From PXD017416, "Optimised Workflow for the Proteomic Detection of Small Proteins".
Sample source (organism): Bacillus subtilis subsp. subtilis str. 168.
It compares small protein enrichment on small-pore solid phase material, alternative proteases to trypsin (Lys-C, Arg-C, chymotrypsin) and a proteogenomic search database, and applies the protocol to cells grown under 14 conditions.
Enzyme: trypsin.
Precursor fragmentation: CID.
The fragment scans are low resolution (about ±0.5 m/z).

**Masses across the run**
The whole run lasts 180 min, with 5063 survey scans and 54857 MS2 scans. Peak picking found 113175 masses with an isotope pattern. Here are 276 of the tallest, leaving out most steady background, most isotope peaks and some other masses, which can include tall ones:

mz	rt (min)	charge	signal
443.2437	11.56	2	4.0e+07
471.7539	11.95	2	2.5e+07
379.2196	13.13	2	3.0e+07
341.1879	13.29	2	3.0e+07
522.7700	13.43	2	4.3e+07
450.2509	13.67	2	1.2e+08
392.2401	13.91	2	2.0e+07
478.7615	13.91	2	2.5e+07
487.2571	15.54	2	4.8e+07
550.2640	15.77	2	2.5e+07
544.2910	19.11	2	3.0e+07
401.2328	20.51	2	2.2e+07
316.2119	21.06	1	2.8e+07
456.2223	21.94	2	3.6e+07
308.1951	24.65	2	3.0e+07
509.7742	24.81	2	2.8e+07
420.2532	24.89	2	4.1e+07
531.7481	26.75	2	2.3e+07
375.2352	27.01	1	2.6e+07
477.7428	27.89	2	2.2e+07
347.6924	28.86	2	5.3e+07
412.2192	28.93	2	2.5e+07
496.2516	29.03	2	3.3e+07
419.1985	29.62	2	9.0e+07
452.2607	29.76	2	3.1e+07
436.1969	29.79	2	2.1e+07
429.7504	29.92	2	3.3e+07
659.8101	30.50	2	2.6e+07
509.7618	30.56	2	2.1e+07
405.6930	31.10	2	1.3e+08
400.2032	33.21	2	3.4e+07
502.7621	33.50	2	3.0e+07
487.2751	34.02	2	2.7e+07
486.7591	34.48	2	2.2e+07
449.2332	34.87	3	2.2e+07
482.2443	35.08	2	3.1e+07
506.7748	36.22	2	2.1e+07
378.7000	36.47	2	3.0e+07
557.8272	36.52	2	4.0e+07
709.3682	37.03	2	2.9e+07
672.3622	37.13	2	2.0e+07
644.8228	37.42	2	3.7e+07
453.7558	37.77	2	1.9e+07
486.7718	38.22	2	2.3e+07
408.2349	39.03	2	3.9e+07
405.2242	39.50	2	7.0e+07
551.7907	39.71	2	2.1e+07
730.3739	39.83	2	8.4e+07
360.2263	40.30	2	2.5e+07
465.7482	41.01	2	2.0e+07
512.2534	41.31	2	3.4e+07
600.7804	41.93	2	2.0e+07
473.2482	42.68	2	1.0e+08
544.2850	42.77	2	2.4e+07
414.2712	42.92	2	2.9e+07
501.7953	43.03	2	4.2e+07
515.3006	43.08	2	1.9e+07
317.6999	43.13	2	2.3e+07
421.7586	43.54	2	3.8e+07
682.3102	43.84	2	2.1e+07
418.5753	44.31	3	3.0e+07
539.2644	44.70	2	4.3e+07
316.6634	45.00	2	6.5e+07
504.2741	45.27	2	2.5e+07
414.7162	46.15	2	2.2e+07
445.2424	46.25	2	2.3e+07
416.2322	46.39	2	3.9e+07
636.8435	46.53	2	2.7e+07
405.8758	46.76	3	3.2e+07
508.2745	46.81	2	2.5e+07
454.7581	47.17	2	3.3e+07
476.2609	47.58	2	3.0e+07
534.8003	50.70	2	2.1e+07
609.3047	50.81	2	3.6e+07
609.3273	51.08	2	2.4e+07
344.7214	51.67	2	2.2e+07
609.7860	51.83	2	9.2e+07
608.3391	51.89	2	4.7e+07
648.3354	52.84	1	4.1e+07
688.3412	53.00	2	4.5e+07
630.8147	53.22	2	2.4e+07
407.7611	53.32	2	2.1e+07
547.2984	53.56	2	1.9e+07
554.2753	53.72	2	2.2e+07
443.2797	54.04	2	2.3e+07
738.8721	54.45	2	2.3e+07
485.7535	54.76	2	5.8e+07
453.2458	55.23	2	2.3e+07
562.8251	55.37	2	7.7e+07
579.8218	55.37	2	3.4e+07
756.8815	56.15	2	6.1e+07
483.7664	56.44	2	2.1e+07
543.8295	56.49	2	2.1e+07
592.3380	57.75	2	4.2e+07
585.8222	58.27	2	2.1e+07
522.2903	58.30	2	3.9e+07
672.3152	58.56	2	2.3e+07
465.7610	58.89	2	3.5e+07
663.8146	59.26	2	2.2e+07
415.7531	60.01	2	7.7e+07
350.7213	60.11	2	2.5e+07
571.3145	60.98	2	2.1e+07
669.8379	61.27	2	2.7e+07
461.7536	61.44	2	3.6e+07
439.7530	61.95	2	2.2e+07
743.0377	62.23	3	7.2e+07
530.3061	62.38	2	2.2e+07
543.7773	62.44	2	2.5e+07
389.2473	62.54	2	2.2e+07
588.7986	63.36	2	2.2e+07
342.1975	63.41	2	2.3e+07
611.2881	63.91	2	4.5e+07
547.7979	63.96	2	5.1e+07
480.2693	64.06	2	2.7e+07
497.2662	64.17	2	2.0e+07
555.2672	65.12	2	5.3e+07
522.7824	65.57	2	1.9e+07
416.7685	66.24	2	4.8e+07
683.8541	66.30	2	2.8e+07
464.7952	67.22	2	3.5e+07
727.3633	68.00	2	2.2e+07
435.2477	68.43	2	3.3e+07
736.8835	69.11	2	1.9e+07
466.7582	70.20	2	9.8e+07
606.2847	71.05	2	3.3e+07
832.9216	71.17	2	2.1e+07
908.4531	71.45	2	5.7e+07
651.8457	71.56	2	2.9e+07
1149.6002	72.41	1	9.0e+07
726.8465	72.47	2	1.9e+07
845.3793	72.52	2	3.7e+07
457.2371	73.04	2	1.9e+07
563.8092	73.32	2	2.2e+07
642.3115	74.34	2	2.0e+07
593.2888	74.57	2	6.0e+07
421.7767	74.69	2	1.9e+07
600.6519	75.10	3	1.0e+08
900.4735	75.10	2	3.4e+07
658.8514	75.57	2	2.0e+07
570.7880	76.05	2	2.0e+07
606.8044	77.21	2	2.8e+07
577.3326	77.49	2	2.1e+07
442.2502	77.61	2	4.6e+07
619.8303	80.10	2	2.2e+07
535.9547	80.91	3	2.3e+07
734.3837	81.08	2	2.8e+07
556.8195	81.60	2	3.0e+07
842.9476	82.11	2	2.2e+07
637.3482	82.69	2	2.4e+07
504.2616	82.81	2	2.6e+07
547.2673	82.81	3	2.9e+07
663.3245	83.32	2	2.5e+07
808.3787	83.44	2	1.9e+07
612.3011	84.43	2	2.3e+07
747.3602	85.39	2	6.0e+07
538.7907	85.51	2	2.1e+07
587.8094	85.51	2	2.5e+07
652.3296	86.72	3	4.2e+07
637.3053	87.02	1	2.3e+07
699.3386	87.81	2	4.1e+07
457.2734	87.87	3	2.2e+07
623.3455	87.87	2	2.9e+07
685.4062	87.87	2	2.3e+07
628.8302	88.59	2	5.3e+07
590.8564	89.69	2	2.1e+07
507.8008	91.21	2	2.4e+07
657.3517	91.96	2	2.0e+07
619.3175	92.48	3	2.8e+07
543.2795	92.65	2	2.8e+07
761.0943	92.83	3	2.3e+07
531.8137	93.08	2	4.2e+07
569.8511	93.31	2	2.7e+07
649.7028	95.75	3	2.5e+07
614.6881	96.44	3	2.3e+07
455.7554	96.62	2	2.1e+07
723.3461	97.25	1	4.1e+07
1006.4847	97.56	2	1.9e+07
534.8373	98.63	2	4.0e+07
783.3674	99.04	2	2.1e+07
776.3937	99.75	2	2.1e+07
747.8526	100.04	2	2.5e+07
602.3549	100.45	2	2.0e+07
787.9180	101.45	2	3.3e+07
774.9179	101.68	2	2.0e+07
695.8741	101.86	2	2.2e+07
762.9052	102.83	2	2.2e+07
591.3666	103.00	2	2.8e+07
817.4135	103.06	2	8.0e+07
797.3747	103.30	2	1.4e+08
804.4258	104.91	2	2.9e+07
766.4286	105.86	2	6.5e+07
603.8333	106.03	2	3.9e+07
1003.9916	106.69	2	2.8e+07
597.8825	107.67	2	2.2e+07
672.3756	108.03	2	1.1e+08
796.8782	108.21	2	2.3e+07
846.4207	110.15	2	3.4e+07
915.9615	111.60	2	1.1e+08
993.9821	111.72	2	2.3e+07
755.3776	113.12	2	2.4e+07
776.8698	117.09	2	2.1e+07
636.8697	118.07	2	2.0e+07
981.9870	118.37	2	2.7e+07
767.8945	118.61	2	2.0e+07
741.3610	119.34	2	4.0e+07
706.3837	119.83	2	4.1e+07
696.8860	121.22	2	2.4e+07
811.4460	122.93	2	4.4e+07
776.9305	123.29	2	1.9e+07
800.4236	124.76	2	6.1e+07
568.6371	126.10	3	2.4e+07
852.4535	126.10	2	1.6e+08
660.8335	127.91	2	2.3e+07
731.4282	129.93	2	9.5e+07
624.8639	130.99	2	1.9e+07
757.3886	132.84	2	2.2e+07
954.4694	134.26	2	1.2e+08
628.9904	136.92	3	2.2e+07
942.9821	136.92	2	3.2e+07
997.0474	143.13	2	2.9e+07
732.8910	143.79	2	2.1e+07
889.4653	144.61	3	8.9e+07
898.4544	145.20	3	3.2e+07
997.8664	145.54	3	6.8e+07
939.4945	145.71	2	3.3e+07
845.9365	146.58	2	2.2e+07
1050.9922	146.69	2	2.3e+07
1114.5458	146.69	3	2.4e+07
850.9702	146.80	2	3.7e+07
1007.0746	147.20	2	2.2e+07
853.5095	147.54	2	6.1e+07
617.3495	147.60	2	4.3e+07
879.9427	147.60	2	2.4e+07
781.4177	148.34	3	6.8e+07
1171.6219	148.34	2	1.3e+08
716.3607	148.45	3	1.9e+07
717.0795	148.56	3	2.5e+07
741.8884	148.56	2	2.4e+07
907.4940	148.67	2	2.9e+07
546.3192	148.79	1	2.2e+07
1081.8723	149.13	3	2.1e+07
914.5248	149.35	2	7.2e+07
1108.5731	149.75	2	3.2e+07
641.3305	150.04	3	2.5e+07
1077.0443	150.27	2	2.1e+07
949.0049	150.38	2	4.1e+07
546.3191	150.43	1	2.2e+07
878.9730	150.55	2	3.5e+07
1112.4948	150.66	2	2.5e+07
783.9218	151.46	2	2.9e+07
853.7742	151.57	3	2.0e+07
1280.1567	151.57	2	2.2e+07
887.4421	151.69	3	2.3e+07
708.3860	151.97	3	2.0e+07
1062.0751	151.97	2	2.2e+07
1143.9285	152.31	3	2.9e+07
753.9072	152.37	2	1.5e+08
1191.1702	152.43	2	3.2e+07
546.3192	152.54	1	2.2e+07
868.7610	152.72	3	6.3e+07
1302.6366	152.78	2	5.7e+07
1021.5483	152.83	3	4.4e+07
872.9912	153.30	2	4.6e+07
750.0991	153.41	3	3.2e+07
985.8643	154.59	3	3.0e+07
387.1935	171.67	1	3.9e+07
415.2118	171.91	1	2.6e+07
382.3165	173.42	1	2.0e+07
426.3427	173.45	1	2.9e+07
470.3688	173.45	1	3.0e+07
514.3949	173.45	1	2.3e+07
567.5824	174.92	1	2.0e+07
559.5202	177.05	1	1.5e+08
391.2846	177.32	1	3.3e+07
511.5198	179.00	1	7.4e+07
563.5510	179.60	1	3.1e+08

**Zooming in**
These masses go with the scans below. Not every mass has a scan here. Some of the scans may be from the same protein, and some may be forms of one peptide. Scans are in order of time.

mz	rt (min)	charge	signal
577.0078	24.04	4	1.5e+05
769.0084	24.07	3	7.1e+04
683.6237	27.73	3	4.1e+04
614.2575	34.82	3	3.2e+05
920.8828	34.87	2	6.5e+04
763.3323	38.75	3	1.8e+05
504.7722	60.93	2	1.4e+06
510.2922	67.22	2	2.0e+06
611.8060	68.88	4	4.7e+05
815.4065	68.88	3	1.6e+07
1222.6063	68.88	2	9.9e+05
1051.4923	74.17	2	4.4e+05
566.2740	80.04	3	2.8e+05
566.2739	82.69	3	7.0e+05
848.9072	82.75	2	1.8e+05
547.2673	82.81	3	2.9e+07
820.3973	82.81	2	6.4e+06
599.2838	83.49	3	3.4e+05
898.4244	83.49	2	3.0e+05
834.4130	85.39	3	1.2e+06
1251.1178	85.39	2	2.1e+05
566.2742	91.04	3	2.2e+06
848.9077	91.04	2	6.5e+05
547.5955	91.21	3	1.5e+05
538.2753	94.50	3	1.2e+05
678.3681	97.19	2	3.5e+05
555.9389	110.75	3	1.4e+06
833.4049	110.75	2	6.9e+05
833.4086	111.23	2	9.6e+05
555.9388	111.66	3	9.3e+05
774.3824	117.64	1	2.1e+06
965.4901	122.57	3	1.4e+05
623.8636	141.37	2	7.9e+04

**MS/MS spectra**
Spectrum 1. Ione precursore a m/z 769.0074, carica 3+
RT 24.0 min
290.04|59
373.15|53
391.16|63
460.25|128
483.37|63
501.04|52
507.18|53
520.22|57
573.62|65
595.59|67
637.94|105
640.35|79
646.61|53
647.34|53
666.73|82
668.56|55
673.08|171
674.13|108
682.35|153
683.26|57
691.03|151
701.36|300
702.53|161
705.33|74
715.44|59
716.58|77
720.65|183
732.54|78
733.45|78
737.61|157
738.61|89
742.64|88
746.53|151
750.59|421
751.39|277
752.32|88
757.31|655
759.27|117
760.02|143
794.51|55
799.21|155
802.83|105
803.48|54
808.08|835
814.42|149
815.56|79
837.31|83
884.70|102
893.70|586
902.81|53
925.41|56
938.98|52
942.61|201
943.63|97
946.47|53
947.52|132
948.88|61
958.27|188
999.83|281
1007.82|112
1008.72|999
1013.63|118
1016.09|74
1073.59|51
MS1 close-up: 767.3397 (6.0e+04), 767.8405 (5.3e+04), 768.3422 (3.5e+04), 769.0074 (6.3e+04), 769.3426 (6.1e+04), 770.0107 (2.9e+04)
Assigned peaks:
290.04 → b2
373.15 → b3-H2O
391.16 → b3
483.37 → y5
507.18 → y11++
520.22 → b4
637.94 → b11-H2O++
640.35 → y13++
691.03 → y14++
701.36 → y7
702.53 → y7 isotope
720.65 → b21+++
746.53 → b14++
750.59 → y15-H2O++
759.27 → y15++
802.83 → b15++
808.08 → y16++
814.42 → y8
815.56 → y8 isotope
893.70 → y18++
925.41 → b8
942.61 → y10
943.63 → y10 isotope
947.52 → b18++
958.27 → y19++
1008.72 → y20++
1013.63 → y11
1016.09 → b19++
Rank 1: C(cam)ETEGNPHTHEAGALSMAHAGK
Match confidence: 99%
Other candidates: none found

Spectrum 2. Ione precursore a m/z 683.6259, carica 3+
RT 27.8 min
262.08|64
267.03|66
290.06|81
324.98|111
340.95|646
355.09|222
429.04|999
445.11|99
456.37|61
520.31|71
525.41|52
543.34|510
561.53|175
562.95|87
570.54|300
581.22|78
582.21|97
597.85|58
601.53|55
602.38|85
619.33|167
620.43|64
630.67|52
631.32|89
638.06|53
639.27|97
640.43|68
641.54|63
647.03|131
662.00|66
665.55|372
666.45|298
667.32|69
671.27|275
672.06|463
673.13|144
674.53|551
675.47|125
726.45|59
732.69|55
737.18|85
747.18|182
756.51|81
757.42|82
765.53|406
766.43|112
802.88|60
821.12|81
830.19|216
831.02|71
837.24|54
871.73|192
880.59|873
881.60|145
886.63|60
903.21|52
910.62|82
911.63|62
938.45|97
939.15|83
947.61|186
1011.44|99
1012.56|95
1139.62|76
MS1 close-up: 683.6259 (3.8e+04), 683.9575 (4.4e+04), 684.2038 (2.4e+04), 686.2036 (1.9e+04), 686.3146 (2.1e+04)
Against scan 1, the neutral mass is about 256.14 Da lighter. The peaks in common include scan 1's b2, b4, b15++ and b18++. Shifted by that mass, divided by the ion's charge: that scan's y7 to 445.11 (y4 here), y11 to 757.42 (y8 here), y14++ to 562.95 (y11++ here), y15++ to 631.32 (y12++ here), y18++ to 765.53 (y15++ here).
Assigned peaks:
262.08 → a2
290.06 → b2
445.11 → y4
520.31 → b4
562.95 → y11++
582.21 → b10++
631.32 → y12++
647.03 → b11++
737.18 → y14++ or b14-H2O++
756.51 → y15-H2O++
757.42 → y8
765.53 → y15++
802.88 → b15++
830.19 → y16++
880.59 → y17++
938.45 → b18-H2O++
947.61 → b18++
Rank 1: C(cam)ETEGNPHTHEAGALSMAH
Match confidence: 99%
Other candidates: none found

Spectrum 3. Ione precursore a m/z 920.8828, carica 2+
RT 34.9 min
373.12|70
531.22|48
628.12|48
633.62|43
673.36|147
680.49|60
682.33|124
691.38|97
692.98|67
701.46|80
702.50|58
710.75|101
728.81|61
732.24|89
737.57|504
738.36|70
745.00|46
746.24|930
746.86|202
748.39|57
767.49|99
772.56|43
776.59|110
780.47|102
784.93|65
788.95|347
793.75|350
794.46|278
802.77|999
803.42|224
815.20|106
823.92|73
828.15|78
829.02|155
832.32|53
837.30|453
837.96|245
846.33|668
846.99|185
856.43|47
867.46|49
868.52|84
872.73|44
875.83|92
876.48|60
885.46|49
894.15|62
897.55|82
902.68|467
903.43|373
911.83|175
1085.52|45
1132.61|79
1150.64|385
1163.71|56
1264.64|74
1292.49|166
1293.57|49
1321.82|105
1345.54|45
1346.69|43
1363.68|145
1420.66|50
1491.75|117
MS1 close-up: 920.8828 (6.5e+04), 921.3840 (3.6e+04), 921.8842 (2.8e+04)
Assigned peaks:
373.12 → b3-H2O
531.22 → y6-H2O
673.36 → b6-H2O
682.33 → b12++
691.38 → b6
767.49 → y15-H2O++
776.59 → y15++
815.20 → y8
846.33 → b16++
897.55 → a8
911.83 → precursor-H2O++
1132.61 → y11-H2O
1150.64 → y11
1163.71 → b10
1292.49 → b11
1293.57 → b11 isotope
1321.82 → y13
1345.54 → b12-H2O
1363.68 → b12
1420.66 → b13
1491.75 → b14
Rank 1: C(cam)ETEGNPHTHEAGALSM
Match confidence: 99%
Other candidates: none found

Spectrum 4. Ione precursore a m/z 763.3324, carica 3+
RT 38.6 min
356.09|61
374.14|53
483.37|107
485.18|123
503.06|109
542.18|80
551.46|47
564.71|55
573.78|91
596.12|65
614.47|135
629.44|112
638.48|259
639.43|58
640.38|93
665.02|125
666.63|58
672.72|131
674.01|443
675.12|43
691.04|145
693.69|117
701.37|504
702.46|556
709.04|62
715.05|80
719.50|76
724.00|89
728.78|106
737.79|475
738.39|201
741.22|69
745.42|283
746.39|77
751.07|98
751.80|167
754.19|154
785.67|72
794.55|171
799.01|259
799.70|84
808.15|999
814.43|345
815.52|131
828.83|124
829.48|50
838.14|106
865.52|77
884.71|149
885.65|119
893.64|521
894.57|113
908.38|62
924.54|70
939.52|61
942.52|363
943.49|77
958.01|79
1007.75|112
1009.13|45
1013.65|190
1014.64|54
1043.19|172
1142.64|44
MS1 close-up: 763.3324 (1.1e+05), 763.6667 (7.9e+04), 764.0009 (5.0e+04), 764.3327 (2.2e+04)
Relative to scan 1, this peptide measures about 17.02 Da lighter. The peaks in common include scan 1's y8, y10, y11, y13++, y14++, y16++, y18++ and y19++. Moved by the same mass, divided by the ion's charge: that scan's b3 to 374.14, b4 to 503.06, b8 to 908.38, b14++ to 737.79, b15++ to 794.55.
Assigned peaks:
356.09 → b3-H2O
374.14 → b3
483.37 → y5
485.18 → b4-H2O
503.06 → b4
542.18 → b5-H2O
573.78 → b10++
614.47 → y6
629.44 → b11-H2O++
638.48 → b11++
640.38 → y13++
665.02 → b12-H2O++
674.01 → b12++
691.04 → y14++
701.37 → y7
702.46 → b13++
728.78 → b14-H2O++
737.79 → b14++
754.19 → b7-NH3
794.55 → b15++
808.15 → y16++
814.43 → y8
815.52 → y8 isotope
828.83 → b16-H2O++
838.14 → b16++
893.64 → y18++
908.38 → b8
924.54 → y10-H2O
942.52 → y10
943.49 → y10 isotope
958.01 → y19++
1007.75 → b19++
1013.65 → y11
1014.64 → y11 isotope
1043.19 → b20++
1142.64 → y12
Rank 1: C(pyrocam)ETEGNPHTHEAGALSMAHAGK
Match confidence: 70%
Other candidates: none found

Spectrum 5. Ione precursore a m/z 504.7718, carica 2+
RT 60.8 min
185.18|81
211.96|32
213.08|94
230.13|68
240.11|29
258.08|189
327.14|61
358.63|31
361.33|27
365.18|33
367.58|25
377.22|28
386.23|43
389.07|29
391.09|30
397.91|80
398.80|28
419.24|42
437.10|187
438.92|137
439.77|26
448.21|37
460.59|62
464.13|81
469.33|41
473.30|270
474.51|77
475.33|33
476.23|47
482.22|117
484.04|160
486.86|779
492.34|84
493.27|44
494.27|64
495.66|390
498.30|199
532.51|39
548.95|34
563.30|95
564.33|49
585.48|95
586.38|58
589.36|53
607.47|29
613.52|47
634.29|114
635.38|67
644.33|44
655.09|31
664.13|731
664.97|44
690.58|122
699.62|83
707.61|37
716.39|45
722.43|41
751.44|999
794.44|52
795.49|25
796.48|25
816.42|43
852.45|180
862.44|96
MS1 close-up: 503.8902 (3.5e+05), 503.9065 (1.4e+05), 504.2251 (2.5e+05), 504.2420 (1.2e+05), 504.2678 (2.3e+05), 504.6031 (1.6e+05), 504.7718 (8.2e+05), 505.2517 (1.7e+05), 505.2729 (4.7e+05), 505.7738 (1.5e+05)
Assigned peaks:
230.13 → a2
240.11 → b2-H2O
258.08 → b2
327.14 → b3-H2O
365.18 → y3
476.23 → y4-H2O
494.27 → y4
495.66 → precursor-H2O++
589.36 → y5-H2O
644.33 → b6
751.44 → y7
852.45 → y8
862.44 → b8
Rank 1: (cam)-VTSGLEFAK
Match confidence: 80%
Other candidates: none found

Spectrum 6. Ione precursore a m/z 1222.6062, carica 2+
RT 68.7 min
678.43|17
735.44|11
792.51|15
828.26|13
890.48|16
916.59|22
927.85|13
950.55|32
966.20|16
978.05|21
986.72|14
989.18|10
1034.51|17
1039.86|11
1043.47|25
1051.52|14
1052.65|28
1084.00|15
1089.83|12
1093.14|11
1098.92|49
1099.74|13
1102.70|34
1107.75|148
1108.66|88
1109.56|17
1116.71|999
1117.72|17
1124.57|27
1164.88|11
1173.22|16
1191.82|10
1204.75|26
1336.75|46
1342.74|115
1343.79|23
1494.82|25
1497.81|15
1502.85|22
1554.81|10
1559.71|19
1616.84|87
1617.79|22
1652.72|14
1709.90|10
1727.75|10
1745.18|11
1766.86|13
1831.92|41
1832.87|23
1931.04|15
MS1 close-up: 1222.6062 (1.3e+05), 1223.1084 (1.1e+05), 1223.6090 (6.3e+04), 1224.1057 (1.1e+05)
Assigned peaks:
678.43 → y6
735.44 → y7
792.51 → y8
916.59 → y19++
950.55 → y10
1102.70 → b11
1107.75 → y23-H2O++
1108.66 → y12
1109.56 → y12 isotope
1116.71 → y23++
1336.75 → b13
1342.74 → y14
1343.79 → y14 isotope
1494.82 → b15
1502.85 → y15
1616.84 → y17
1617.79 → y17 isotope
1709.90 → b18
1766.86 → b19
1831.92 → y19
1832.87 → y19 isotope
Rank 1: VIPGFVSQGGC(cam)PHGTGTGGPGYTIK
Match confidence: 99%
Other candidates: none found

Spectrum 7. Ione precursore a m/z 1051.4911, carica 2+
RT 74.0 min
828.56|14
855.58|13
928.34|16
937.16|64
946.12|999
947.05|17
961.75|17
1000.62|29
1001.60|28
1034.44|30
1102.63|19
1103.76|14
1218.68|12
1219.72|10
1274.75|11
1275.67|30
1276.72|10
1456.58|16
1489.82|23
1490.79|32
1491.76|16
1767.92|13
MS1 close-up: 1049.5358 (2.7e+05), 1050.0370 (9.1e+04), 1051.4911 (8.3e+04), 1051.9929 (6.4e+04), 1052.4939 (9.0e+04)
Against scan 6, the neutral mass is about 342.23 Da lighter. The peaks in common include scan 6's b11. Shifted by that mass: scan 6's y14 to 1000.62 (y11 here), y19 to 1489.82 (y16 here).
Assigned peaks:
828.56 → b8
1000.62 → y11
1102.63 → b11
1103.76 → b11 isotope
1489.82 → y16
Rank 1: VIPGFVSQGGC(cam)PHGTGTGGPGY
Match confidence: 60%
Other candidates: none found

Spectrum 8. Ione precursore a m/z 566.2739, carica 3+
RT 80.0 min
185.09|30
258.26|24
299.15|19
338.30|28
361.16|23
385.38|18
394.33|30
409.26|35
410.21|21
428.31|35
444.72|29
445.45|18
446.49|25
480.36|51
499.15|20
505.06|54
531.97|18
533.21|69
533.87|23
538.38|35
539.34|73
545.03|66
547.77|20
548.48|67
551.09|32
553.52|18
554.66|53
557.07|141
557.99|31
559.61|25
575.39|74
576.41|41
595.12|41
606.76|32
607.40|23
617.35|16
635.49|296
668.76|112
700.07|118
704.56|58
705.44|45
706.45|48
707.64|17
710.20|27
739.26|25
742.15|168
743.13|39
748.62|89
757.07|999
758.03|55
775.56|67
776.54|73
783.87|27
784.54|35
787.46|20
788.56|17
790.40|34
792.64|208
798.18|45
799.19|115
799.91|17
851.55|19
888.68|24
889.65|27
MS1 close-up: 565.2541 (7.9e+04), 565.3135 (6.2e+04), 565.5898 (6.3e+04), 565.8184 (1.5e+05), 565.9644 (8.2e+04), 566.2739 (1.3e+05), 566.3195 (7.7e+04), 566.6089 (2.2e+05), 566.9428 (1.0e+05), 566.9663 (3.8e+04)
Assigned peaks:
299.15 → b3
428.31 → b4
606.76 → y9++
635.49 → y10++
700.07 → y11++
757.07 → y12++
787.46 → y6
792.64 → y13++
Rank 1: LANEGFYDGLTFH(cam)R
Match confidence: 70%
Other candidates: none found

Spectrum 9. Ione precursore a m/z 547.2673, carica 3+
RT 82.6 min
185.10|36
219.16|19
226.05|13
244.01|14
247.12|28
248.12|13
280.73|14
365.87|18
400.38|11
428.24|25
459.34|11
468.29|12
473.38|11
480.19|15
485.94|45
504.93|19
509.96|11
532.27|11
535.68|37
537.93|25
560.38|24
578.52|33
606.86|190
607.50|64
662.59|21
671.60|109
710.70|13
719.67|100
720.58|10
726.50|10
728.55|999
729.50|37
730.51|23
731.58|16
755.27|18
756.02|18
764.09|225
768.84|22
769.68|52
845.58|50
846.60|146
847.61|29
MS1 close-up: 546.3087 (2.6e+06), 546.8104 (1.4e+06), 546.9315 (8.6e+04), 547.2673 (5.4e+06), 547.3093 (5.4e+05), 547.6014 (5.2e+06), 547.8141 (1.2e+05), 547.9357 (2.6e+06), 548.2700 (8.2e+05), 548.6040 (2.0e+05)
Assigned peaks:
185.10 → b2
428.24 → b4
560.38 → y4
578.52 → y9++
606.86 → y10++
671.60 → y11++
719.67 → y12-H2O++
728.55 → y12++
764.09 → y13++
845.58 → y7
Rank 1: LANEGFYDGLTFHR
Match confidence: 99%
Other candidates: none found

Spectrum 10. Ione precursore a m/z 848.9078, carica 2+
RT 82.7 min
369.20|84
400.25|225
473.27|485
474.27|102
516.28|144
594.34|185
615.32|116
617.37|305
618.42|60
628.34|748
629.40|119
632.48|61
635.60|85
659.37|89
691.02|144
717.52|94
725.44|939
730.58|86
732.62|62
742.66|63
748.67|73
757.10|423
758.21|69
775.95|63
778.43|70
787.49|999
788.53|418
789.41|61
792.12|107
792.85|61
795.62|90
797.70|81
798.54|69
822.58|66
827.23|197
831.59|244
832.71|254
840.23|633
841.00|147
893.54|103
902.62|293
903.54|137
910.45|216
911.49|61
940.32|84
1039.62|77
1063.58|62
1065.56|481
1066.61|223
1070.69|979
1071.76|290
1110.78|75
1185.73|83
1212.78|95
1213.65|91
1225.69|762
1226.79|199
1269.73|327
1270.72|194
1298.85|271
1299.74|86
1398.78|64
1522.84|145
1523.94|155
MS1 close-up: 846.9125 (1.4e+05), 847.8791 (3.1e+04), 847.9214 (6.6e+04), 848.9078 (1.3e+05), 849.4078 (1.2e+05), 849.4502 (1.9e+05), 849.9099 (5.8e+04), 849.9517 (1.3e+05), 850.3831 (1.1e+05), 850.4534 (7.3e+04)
Relative to scan 9, the neutral mass is about 57.02 Da heavier. Shifted by that mass, divided by the ion's charge: scan 9's y4 to 617.37, y7 to 902.62, y10++ to 635.60, y12++ to 757.10.
Assigned peaks:
369.20 → y2
400.25 → a4
516.28 → y3
615.32 → b6-NH3
617.37 → y4
618.42 → y4 isotope
632.48 → b6
635.60 → y10++
691.02 → y11-H2O++
730.58 → y5
757.10 → y12++
778.43 → b7-NH3
787.49 → y6
788.53 → y6 isotope
840.23 → precursor-H2O++
902.62 → y7
903.54 → y7 isotope
910.45 → b8
911.49 → b8 isotope
1063.58 → b10-NH3
1065.56 → y8
1066.61 → y8 isotope
1212.78 → y9
1213.65 → y9 isotope
1269.73 → y10
1270.72 → y10 isotope
1398.78 → y11
1522.84 → b13
1523.94 → b13 isotope
Rank 1: LANEGFYDGLTFH(cam)R
Match confidence: 90%
Other candidates: none found

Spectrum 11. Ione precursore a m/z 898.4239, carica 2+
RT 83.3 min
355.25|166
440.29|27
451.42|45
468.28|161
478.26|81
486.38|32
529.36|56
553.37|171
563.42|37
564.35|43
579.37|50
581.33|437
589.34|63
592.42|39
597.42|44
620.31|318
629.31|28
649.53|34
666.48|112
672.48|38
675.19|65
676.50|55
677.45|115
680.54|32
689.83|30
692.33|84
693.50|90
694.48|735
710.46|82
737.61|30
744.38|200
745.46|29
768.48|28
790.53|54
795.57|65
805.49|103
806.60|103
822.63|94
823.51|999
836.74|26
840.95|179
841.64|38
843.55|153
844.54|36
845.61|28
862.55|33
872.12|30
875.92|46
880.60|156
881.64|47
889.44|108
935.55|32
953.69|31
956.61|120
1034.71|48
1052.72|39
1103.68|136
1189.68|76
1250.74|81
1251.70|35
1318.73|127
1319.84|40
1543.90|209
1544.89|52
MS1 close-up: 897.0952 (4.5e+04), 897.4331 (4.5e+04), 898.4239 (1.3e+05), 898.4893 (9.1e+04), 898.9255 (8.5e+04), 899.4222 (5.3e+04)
Assigned peaks:
478.26 → y4
529.36 → b6-NH3
589.34 → y5-H2O
676.50 → b7-NH3
693.50 → b7
744.38 → y6
745.46 → y6 isotope
790.53 → y14++
823.51 → b8-NH3
840.95 → y15++
843.55 → y7
844.54 → y7 isotope
889.44 → precursor-H2O++
935.55 → b9-H2O
956.61 → y8
1034.71 → b10-H2O
1052.72 → b10
1103.68 → y9
1189.68 → b11
1250.74 → y10
1251.70 → y10 isotope
1318.73 → b12
1319.84 → b12 isotope
1543.90 → b14
1544.89 → b14 isotope
Rank 1: DTGGSQFFIVHEPQPH
Match confidence: 99%
Other candidates: none found

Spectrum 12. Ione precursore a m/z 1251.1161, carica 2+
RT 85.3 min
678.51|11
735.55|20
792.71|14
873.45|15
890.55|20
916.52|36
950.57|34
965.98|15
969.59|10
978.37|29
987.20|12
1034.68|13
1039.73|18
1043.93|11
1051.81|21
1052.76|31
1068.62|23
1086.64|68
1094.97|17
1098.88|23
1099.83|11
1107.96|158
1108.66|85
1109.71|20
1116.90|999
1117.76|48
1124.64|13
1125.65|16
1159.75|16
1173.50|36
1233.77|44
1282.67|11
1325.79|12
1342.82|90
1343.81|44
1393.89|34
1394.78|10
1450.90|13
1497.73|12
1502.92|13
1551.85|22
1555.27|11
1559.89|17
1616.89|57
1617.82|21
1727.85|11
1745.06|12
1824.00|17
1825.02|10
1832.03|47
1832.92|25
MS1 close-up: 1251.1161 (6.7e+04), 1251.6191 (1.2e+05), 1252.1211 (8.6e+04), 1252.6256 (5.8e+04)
Compared with scan 6, the neutral mass is about 57.02 Da heavier. Shared peaks include scan 6's y7, y10, y12, y14, y17, y19, y19++ and y23++. Moved by the same mass: that scan's b13 to 1393.89, b15 to 1551.85, b19 to 1824.00.
Assigned peaks:
678.51 → y6
735.55 → y7
916.52 → y19++
950.57 → y10
1051.81 → y11
1107.96 → y23-H2O++
1108.66 → y12
1109.71 → y12 isotope
1116.90 → y23++
1342.82 → y14
1343.81 → y14 isotope
1393.89 → b13
1394.78 → b13 isotope
1551.85 → b15
1616.89 → y17
1617.82 → y17 isotope
1824.00 → b19
1825.02 → b19 isotope
1832.03 → y19
1832.92 → y19 isotope
Rank 1: (cam)-VIPGFVSQGGC(cam)PHGTGTGGPGYTIK
Match confidence: 85%
Other candidates: none found

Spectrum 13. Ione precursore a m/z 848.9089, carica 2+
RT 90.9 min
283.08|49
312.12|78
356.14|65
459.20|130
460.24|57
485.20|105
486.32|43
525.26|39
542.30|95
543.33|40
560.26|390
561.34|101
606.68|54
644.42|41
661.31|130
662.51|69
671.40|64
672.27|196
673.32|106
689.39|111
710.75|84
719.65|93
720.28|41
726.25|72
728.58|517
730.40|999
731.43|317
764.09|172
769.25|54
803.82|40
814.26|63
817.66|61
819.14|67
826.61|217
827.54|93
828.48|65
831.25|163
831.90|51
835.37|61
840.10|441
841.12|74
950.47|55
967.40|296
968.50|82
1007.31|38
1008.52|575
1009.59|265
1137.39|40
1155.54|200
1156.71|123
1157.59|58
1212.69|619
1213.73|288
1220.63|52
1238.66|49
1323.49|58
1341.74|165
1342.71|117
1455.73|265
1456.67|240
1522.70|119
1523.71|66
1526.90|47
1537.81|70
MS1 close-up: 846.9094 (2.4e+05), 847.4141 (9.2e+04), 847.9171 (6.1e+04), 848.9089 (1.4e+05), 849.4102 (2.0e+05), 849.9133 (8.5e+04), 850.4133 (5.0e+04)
Relative to scan 9, the neutral mass is about 57.02 Da heavier. The peaks in common include that scan's y4, y12++ and y13++. Moved by the same mass: that scan's b4 to 485.20.
Assigned peaks:
312.12 → y2
356.14 → b3
459.20 → y3
485.20 → b4
486.32 → b4 isotope
525.26 → b5-NH3
542.30 → b5
560.26 → y4
561.34 → y4 isotope
661.31 → a6
672.27 → b6-NH3
689.39 → b6
728.58 → y12++
730.40 → y6
731.43 → y6 isotope
764.09 → y13++
835.37 → b7-NH3
840.10 → precursor-H2O++
950.47 → b8-NH3
967.40 → b8
968.50 → b8 isotope
1008.52 → y8
1009.59 → y8 isotope
1137.39 → b10
1155.54 → y9
1156.71 → y9 isotope
1212.69 → y10
1213.73 → y10 isotope
1220.63 → b11-H2O
1238.66 → b11
1341.74 → y11
1342.71 → y11 isotope
1455.73 → y12
1456.67 → y12 isotope
1522.70 → b13
1523.71 → b13 isotope
Rank 1: (cam)-LANEGFYDGLTFHR
Match confidence: 85%
Other candidates: none found

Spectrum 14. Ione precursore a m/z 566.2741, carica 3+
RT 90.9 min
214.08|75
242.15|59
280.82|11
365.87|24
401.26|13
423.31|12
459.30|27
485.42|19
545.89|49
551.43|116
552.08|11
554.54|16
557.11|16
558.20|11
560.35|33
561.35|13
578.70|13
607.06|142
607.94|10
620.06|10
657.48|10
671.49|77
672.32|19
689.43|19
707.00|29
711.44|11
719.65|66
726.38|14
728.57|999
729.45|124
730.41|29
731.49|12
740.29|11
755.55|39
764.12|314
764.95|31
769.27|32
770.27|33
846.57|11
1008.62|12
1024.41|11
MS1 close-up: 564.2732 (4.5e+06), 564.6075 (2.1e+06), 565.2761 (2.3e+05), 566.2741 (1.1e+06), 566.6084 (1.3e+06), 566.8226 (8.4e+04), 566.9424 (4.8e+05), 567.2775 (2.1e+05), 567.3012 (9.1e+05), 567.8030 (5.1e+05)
The same neutral mass as scan 13, at another charge and at about the same time. Recurring here: scan 13's y3, y12++ and y13++.
Assigned peaks:
242.15 → b2
365.87 → y6++
459.30 → y3
607.06 → y10++
728.57 → y12++
764.12 → y13++
Rank 1: (cam)-LANEGFYDGLTFHR
Match confidence: 85%
Other candidates: none found

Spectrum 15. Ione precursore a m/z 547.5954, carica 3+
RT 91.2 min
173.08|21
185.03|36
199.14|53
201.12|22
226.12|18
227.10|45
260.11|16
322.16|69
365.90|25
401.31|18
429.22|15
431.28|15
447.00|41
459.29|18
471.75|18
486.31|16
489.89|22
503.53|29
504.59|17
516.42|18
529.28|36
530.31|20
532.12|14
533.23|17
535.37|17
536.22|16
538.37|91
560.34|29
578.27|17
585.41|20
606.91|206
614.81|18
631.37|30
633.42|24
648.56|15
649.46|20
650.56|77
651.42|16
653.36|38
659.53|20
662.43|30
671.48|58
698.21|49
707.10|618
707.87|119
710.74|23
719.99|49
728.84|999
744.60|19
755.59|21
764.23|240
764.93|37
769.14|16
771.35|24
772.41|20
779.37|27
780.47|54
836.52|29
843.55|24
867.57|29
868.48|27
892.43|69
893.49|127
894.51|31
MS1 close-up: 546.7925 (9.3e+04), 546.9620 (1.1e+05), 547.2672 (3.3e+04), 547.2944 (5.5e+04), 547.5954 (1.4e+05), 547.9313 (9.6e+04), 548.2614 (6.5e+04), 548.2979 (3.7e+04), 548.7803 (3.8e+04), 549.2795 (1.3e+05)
Relative to scan 9, this peptide measures about 0.98 Da heavier. Recurring here: that scan's b2, y4, y10++, y11++, y12++ and y13++.
Assigned peaks:
185.03 → b2
560.34 → y4
606.91 → y10++
633.42 → b6
671.48 → y11++
728.84 → y12++
764.23 → y13++
893.49 → b8-H2O
894.51 → b8-H2O isotope
Rank 1: LAN(deam)EGFYDGLTFHR
Match confidence: 98%
Other candidates: none found

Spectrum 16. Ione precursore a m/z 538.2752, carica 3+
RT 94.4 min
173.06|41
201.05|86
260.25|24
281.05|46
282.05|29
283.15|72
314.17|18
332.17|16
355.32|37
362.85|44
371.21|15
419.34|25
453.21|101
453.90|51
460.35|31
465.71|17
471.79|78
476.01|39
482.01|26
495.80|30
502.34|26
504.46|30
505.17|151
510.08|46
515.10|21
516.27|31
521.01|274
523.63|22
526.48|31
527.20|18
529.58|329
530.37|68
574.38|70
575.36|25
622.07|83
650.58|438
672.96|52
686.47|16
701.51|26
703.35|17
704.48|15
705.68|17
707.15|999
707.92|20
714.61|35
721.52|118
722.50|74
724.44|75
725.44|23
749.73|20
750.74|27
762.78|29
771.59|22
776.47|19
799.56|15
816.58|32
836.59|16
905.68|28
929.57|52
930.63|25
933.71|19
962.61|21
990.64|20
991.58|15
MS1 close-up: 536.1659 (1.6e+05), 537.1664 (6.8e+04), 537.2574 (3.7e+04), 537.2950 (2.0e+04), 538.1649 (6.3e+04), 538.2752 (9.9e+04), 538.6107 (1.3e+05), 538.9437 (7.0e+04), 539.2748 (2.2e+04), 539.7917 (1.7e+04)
Assigned peaks:
173.06 → a2
201.05 → b2
419.34 → y6++
476.01 → y7++
516.27 → b5-H2O
622.07 → y9++
650.58 → y10++
707.15 → y11++
724.44 → y5
725.44 → y5 isotope
771.59 → y12++
776.47 → b7
Rank 1: AEIGYEIIPEHWR
Match confidence: 99%
Other candidates: none found

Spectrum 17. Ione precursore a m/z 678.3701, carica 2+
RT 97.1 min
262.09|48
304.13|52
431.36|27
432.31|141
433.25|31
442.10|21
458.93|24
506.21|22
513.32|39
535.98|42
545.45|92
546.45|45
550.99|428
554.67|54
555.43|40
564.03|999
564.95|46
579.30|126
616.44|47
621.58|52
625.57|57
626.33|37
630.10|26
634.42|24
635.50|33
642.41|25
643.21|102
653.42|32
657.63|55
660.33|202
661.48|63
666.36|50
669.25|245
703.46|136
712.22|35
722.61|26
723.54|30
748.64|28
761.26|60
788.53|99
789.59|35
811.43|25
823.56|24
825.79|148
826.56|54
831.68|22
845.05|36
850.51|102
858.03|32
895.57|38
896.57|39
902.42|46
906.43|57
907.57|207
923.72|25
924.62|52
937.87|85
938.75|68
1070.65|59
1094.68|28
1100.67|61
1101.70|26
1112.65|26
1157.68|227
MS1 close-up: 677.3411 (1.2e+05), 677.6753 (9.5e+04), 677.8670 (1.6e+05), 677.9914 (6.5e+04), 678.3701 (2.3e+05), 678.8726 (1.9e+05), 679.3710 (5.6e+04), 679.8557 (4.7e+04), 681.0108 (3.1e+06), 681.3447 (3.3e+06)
Assigned peaks:
431.36 → b4-H2O
432.31 → y4
433.25 → y4 isotope
545.45 → y5
579.30 → y11++
616.44 → y6
653.42 → b6
669.25 → precursor-H2O++
703.46 → y7
811.43 → b8
850.51 → y8
896.57 → a9
907.57 → y9
924.62 → b9
1070.65 → y10
1094.68 → b11
1157.68 → y11
Rank 1: VVSYGFSALGLSR
Match confidence: 99%
Other candidates: none found

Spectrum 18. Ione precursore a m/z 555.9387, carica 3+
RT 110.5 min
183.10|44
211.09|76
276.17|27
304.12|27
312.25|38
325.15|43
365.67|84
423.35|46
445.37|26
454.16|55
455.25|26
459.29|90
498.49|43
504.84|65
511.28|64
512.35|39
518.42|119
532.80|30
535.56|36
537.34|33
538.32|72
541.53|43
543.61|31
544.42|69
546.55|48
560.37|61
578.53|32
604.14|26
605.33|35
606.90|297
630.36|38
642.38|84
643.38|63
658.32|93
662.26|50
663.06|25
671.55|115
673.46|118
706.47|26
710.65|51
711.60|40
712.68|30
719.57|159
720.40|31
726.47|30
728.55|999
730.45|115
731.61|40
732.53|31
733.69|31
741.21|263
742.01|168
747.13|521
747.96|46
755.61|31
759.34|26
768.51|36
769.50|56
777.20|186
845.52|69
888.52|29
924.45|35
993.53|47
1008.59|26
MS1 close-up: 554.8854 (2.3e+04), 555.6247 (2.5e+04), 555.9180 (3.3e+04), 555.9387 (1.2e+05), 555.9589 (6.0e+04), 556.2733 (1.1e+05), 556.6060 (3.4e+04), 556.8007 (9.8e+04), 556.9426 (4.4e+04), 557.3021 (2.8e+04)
Against scan 9, the neutral mass is about 26.01 Da heavier. The peaks in common include that scan's y4, y7, y10++, y11++ and y12++. Moved by the same mass: scan 9's b2 to 211.09.
Assigned peaks:
211.09 → b2
312.25 → y2
325.15 → b3
365.67 → y6++
423.35 → y7++
459.29 → y3
504.84 → y8++
511.28 → b5
560.37 → y4
606.90 → y10++
658.32 → b6
671.55 → y11++
673.46 → y5
719.57 → y12-H2O++
728.55 → y12++
730.45 → y6
731.61 → y6 isotope
845.52 → y7
993.53 → b9
1008.59 → y8
Rank 1: (+26)-LANEGFYDGLTFHR
Match confidence: 85%
Other candidates: none found

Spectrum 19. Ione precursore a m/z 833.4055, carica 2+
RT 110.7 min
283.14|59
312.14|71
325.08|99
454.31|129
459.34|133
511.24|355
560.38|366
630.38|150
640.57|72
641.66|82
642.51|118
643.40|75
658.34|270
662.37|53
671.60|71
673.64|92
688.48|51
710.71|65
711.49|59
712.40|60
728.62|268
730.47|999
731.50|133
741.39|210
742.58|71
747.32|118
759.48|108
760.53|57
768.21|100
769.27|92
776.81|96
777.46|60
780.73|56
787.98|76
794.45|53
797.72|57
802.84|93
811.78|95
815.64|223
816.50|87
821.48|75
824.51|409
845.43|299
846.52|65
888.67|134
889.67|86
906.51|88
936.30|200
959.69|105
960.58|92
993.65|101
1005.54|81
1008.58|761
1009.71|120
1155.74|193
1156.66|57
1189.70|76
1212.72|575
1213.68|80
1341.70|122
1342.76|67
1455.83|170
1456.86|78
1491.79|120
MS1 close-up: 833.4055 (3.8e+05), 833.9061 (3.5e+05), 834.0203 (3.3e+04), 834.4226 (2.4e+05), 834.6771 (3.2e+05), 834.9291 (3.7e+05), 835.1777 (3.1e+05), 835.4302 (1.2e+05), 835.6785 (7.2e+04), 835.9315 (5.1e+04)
Same neutral mass as scan 18, at another charge and at about the same time. The peaks in common include that scan's y3, y4, y5, y6, y7, y8, y11++ and y12++.
Assigned peaks:
312.14 → y2
454.31 → b4
459.34 → y3
511.24 → b5
560.38 → y4
630.38 → a6
658.34 → b6
662.37 → y11-H2O++
671.60 → y11++
673.64 → y5
712.40 → y6-H2O
728.62 → y12++
730.47 → y6
731.50 → y6 isotope
821.48 → b7
824.51 → precursor-H2O++
845.43 → y7
846.52 → y7 isotope
993.65 → b9
1008.58 → y8
1009.71 → y8 isotope
1155.74 → y9
1156.66 → y9 isotope
1189.70 → b11-H2O
1212.72 → y10
1213.68 → y10 isotope
1341.70 → y11
1342.76 → y11 isotope
1455.83 → y12
1456.86 → y12 isotope
1491.79 → b13
Rank 1: (+26)-LANEGFYDGLTFHR
Match confidence: 85%
Other candidates: none found

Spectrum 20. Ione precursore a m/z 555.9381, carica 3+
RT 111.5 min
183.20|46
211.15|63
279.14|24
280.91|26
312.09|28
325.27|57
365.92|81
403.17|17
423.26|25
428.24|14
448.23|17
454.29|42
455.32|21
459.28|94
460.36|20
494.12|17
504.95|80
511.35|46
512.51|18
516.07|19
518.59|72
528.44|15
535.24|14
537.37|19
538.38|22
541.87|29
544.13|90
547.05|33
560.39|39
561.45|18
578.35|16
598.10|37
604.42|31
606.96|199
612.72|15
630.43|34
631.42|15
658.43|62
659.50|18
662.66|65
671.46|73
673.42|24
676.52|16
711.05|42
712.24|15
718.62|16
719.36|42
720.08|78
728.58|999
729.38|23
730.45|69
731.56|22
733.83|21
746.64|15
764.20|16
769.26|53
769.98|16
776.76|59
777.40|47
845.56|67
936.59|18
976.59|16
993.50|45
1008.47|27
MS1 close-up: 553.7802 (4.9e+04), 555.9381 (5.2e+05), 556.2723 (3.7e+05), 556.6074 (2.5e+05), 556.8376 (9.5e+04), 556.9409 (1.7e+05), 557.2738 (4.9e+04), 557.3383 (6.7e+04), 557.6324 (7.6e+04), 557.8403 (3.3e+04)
The same precursor as scan 18. Recurring here: that scan's y6++, y7, y7++, y8, y8++, y10++, y11++ and y12++.
Assigned peaks:
183.20 → a2
211.15 → b2
325.27 → b3
365.92 → y6++
423.26 → y7++
454.29 → b4
459.28 → y3
460.36 → y3 isotope
504.95 → y8++
511.35 → b5
512.51 → b5 isotope
560.39 → y4
561.45 → y4 isotope
604.42 → b11++
606.96 → y10++
630.43 → a6
658.43 → b6
659.50 → b6 isotope
671.46 → y11++
673.42 → y5
728.58 → y12++
730.45 → y6
731.56 → y6 isotope
845.56 → y7
993.50 → b9
1008.47 → y8
Rank 1: (+26)-LANEGFYDGLTFHR
Match confidence: 85%
Other candidates: none found

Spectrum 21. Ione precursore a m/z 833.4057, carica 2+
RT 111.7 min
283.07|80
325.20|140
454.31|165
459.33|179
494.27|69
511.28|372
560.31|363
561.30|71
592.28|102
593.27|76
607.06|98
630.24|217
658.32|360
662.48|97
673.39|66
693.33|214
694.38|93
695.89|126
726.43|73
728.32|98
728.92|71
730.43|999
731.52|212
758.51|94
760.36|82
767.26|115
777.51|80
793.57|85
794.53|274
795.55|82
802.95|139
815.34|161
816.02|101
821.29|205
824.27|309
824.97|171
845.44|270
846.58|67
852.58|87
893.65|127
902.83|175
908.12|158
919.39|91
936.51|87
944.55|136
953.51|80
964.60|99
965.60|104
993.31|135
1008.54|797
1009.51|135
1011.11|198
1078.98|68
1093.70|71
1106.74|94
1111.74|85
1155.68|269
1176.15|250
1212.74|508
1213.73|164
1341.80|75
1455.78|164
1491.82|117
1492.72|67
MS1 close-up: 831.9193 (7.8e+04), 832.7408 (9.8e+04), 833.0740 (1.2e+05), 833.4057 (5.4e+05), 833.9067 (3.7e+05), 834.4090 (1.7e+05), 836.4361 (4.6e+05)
Same precursor as scan 19. The peaks in common include scan 19's y6, y7, y8, y9, y10, y11, y12 and y12++.
Assigned peaks:
325.20 → b3
454.31 → b4
459.33 → y3
494.27 → b5-NH3
511.28 → b5
560.31 → y4
561.30 → y4 isotope
607.06 → y10++
658.32 → b6
662.48 → y11-H2O++
673.39 → y5
728.32 → y12++
730.43 → y6
731.52 → y6 isotope
821.29 → b7
824.27 → precursor-H2O++
845.44 → y7
846.58 → y7 isotope
919.39 → b8-NH3
936.51 → b8
993.31 → b9
1008.54 → y8
1009.51 → y8 isotope
1155.68 → y9
1212.74 → y10
1213.73 → y10 isotope
1341.80 → y11
1455.78 → y12
1491.82 → b13
1492.72 → b13 isotope
Rank 1: (+26)-LANEGFYDGLTFHR
Match confidence: 90%
Other candidates: none found

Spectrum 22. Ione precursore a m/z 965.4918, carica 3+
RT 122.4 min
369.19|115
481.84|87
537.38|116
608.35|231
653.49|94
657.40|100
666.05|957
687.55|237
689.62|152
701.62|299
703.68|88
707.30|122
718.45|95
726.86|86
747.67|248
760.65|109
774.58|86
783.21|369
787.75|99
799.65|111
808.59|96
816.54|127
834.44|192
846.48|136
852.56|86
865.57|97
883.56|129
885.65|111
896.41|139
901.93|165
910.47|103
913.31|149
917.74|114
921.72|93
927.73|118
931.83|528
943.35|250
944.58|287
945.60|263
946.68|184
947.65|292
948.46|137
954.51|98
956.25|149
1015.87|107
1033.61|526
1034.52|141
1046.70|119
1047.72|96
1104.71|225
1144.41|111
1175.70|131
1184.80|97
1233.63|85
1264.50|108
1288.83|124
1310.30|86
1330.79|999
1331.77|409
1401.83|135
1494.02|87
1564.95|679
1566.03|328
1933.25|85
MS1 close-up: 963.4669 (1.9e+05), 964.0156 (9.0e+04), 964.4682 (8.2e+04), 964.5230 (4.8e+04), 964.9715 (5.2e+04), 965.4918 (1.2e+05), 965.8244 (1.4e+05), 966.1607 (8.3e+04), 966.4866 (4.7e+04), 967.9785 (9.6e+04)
Assigned peaks:
481.84 → y9++
537.38 → y4
608.35 → y5
666.05 → y13++
701.62 → b12++
747.67 → y14++
783.21 → b13++
808.59 → y7
865.57 → y8
883.56 → b8
896.41 → b15++
931.83 → b16++
944.58 → y9-H2O
1015.87 → b18++
1033.61 → y10
1034.52 → y10 isotope
1104.71 → y11
1144.41 → b21++
1233.63 → y12
1288.83 → b11
1310.30 → b24++
1330.79 → y13
1331.77 → y13 isotope
1401.83 → b12
1564.95 → b13
1566.03 → b13 isotope
Rank 1: LLEDGNKIEFELYPEAAPGTVANFEK
Match confidence: 99%
Other candidates: none found

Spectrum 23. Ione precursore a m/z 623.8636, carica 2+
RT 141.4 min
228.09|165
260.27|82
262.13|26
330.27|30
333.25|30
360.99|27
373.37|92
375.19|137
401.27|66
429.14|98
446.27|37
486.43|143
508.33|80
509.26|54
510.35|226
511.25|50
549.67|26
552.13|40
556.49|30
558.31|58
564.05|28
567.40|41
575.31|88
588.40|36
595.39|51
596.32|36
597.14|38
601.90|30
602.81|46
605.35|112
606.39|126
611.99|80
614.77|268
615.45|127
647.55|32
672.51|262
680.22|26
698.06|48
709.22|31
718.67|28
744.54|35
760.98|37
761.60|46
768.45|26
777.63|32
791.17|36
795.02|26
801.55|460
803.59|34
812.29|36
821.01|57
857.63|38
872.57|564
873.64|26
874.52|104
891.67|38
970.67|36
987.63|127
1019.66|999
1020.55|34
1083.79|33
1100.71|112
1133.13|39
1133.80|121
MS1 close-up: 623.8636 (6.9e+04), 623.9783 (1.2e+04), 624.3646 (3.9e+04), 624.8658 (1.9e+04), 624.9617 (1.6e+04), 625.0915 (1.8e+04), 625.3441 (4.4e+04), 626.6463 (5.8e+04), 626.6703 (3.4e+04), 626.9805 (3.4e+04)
Assigned peaks:
228.09 → b2
260.27 → y2
373.37 → y3
375.19 → b3
401.27 → y6++
429.14 → b4-NH3
446.27 → b4
486.43 → y4
510.35 → y8++
558.31 → b5-NH3
567.40 → y9++
575.31 → b5
614.77 → precursor-H2O++
672.51 → y5
801.55 → y6
872.57 → y7
873.64 → y7 isotope
874.52 → b7
970.67 → b8-NH3
987.63 → b8
1019.66 → y8
1020.55 → y8 isotope
1100.71 → b9
1133.80 → y9
Rank 1: INFAEWLLLK
Match confidence: 99%
Other candidates: none found

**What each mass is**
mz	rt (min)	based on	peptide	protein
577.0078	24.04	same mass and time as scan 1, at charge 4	C(cam)ETEGNPHTHEAGALSMAHAGK	ppiB
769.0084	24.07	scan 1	C(cam)ETEGNPHTHEAGALSMAHAGK	ppiB
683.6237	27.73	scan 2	C(cam)ETEGNPHTHEAGALSMAH	ppiB
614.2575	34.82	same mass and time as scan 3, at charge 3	C(cam)ETEGNPHTHEAGALSM	ppiB
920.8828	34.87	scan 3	C(cam)ETEGNPHTHEAGALSM	ppiB
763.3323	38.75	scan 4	C(pyrocam)ETEGNPHTHEAGALSMAHAGK (uncertain)	ppiB, if the peptide is right
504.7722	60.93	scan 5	(cam)-VTSGLEFAK (uncertain)	ppiB, if the peptide is right
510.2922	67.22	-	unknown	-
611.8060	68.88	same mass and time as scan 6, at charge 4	VIPGFVSQGGC(cam)PHGTGTGGPGYTIK	ppiB
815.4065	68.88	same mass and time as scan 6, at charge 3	VIPGFVSQGGC(cam)PHGTGTGGPGYTIK	ppiB
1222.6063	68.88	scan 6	VIPGFVSQGGC(cam)PHGTGTGGPGYTIK	ppiB
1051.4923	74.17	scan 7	VIPGFVSQGGC(cam)PHGTGTGGPGY (uncertain)	ppiB, if the peptide is right
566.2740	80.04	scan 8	LANEGFYDGLTFH(cam)R (uncertain)	ppiB, if the peptide is right
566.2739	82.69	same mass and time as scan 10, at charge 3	LANEGFYDGLTFH(cam)R	ppiB
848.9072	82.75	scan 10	LANEGFYDGLTFH(cam)R	ppiB
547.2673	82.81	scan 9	LANEGFYDGLTFHR	ppiB
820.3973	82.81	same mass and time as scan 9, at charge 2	LANEGFYDGLTFHR	ppiB
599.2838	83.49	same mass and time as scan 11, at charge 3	DTGGSQFFIVHEPQPH	ppiB
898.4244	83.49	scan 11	DTGGSQFFIVHEPQPH	ppiB
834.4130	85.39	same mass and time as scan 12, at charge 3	(cam)-VIPGFVSQGGC(cam)PHGTGTGGPGYTIK	ppiB
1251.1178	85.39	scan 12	(cam)-VIPGFVSQGGC(cam)PHGTGTGGPGYTIK	ppiB
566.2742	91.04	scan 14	(cam)-LANEGFYDGLTFHR	ppiB
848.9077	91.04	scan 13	(cam)-LANEGFYDGLTFHR	ppiB
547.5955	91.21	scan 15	LAN(deam)EGFYDGLTFHR	ppiB
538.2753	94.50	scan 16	AEIGYEIIPEHWR	yoaA
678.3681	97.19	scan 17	VVSYGFSALGLSR	yoaA
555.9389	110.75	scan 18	(+26)-LANEGFYDGLTFHR	ppiB
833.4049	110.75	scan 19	(+26)-LANEGFYDGLTFHR	ppiB
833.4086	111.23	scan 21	(+26)-LANEGFYDGLTFHR	ppiB
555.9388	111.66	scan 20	(+26)-LANEGFYDGLTFHR	ppiB
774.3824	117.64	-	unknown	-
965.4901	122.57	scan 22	LLEDGNKIEFELYPEAAPGTVANFEK	ppiB
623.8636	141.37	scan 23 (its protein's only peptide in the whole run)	INFAEWLLLK	epsI (rests on one peptide)

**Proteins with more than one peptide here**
- Scans 1, 2, 3, 6, 9, 10, 11, 12, 13, 14, 15, 18, 19, 20, 21 and 22: 7 peptides of Peptidyl-prolyl cis-trans isomerase B (ppiB, P35137). These scans cover residues 7-109 of its 143 residues. Scans 4, 5, 7 and 8 may belong here too.
- Scans 16 and 17: 2 peptides of Uncharacterized N-acetyltransferase YoaA (yoaA, O34569). These scans cover residues 92-104 and 115-127 of its 177 residues.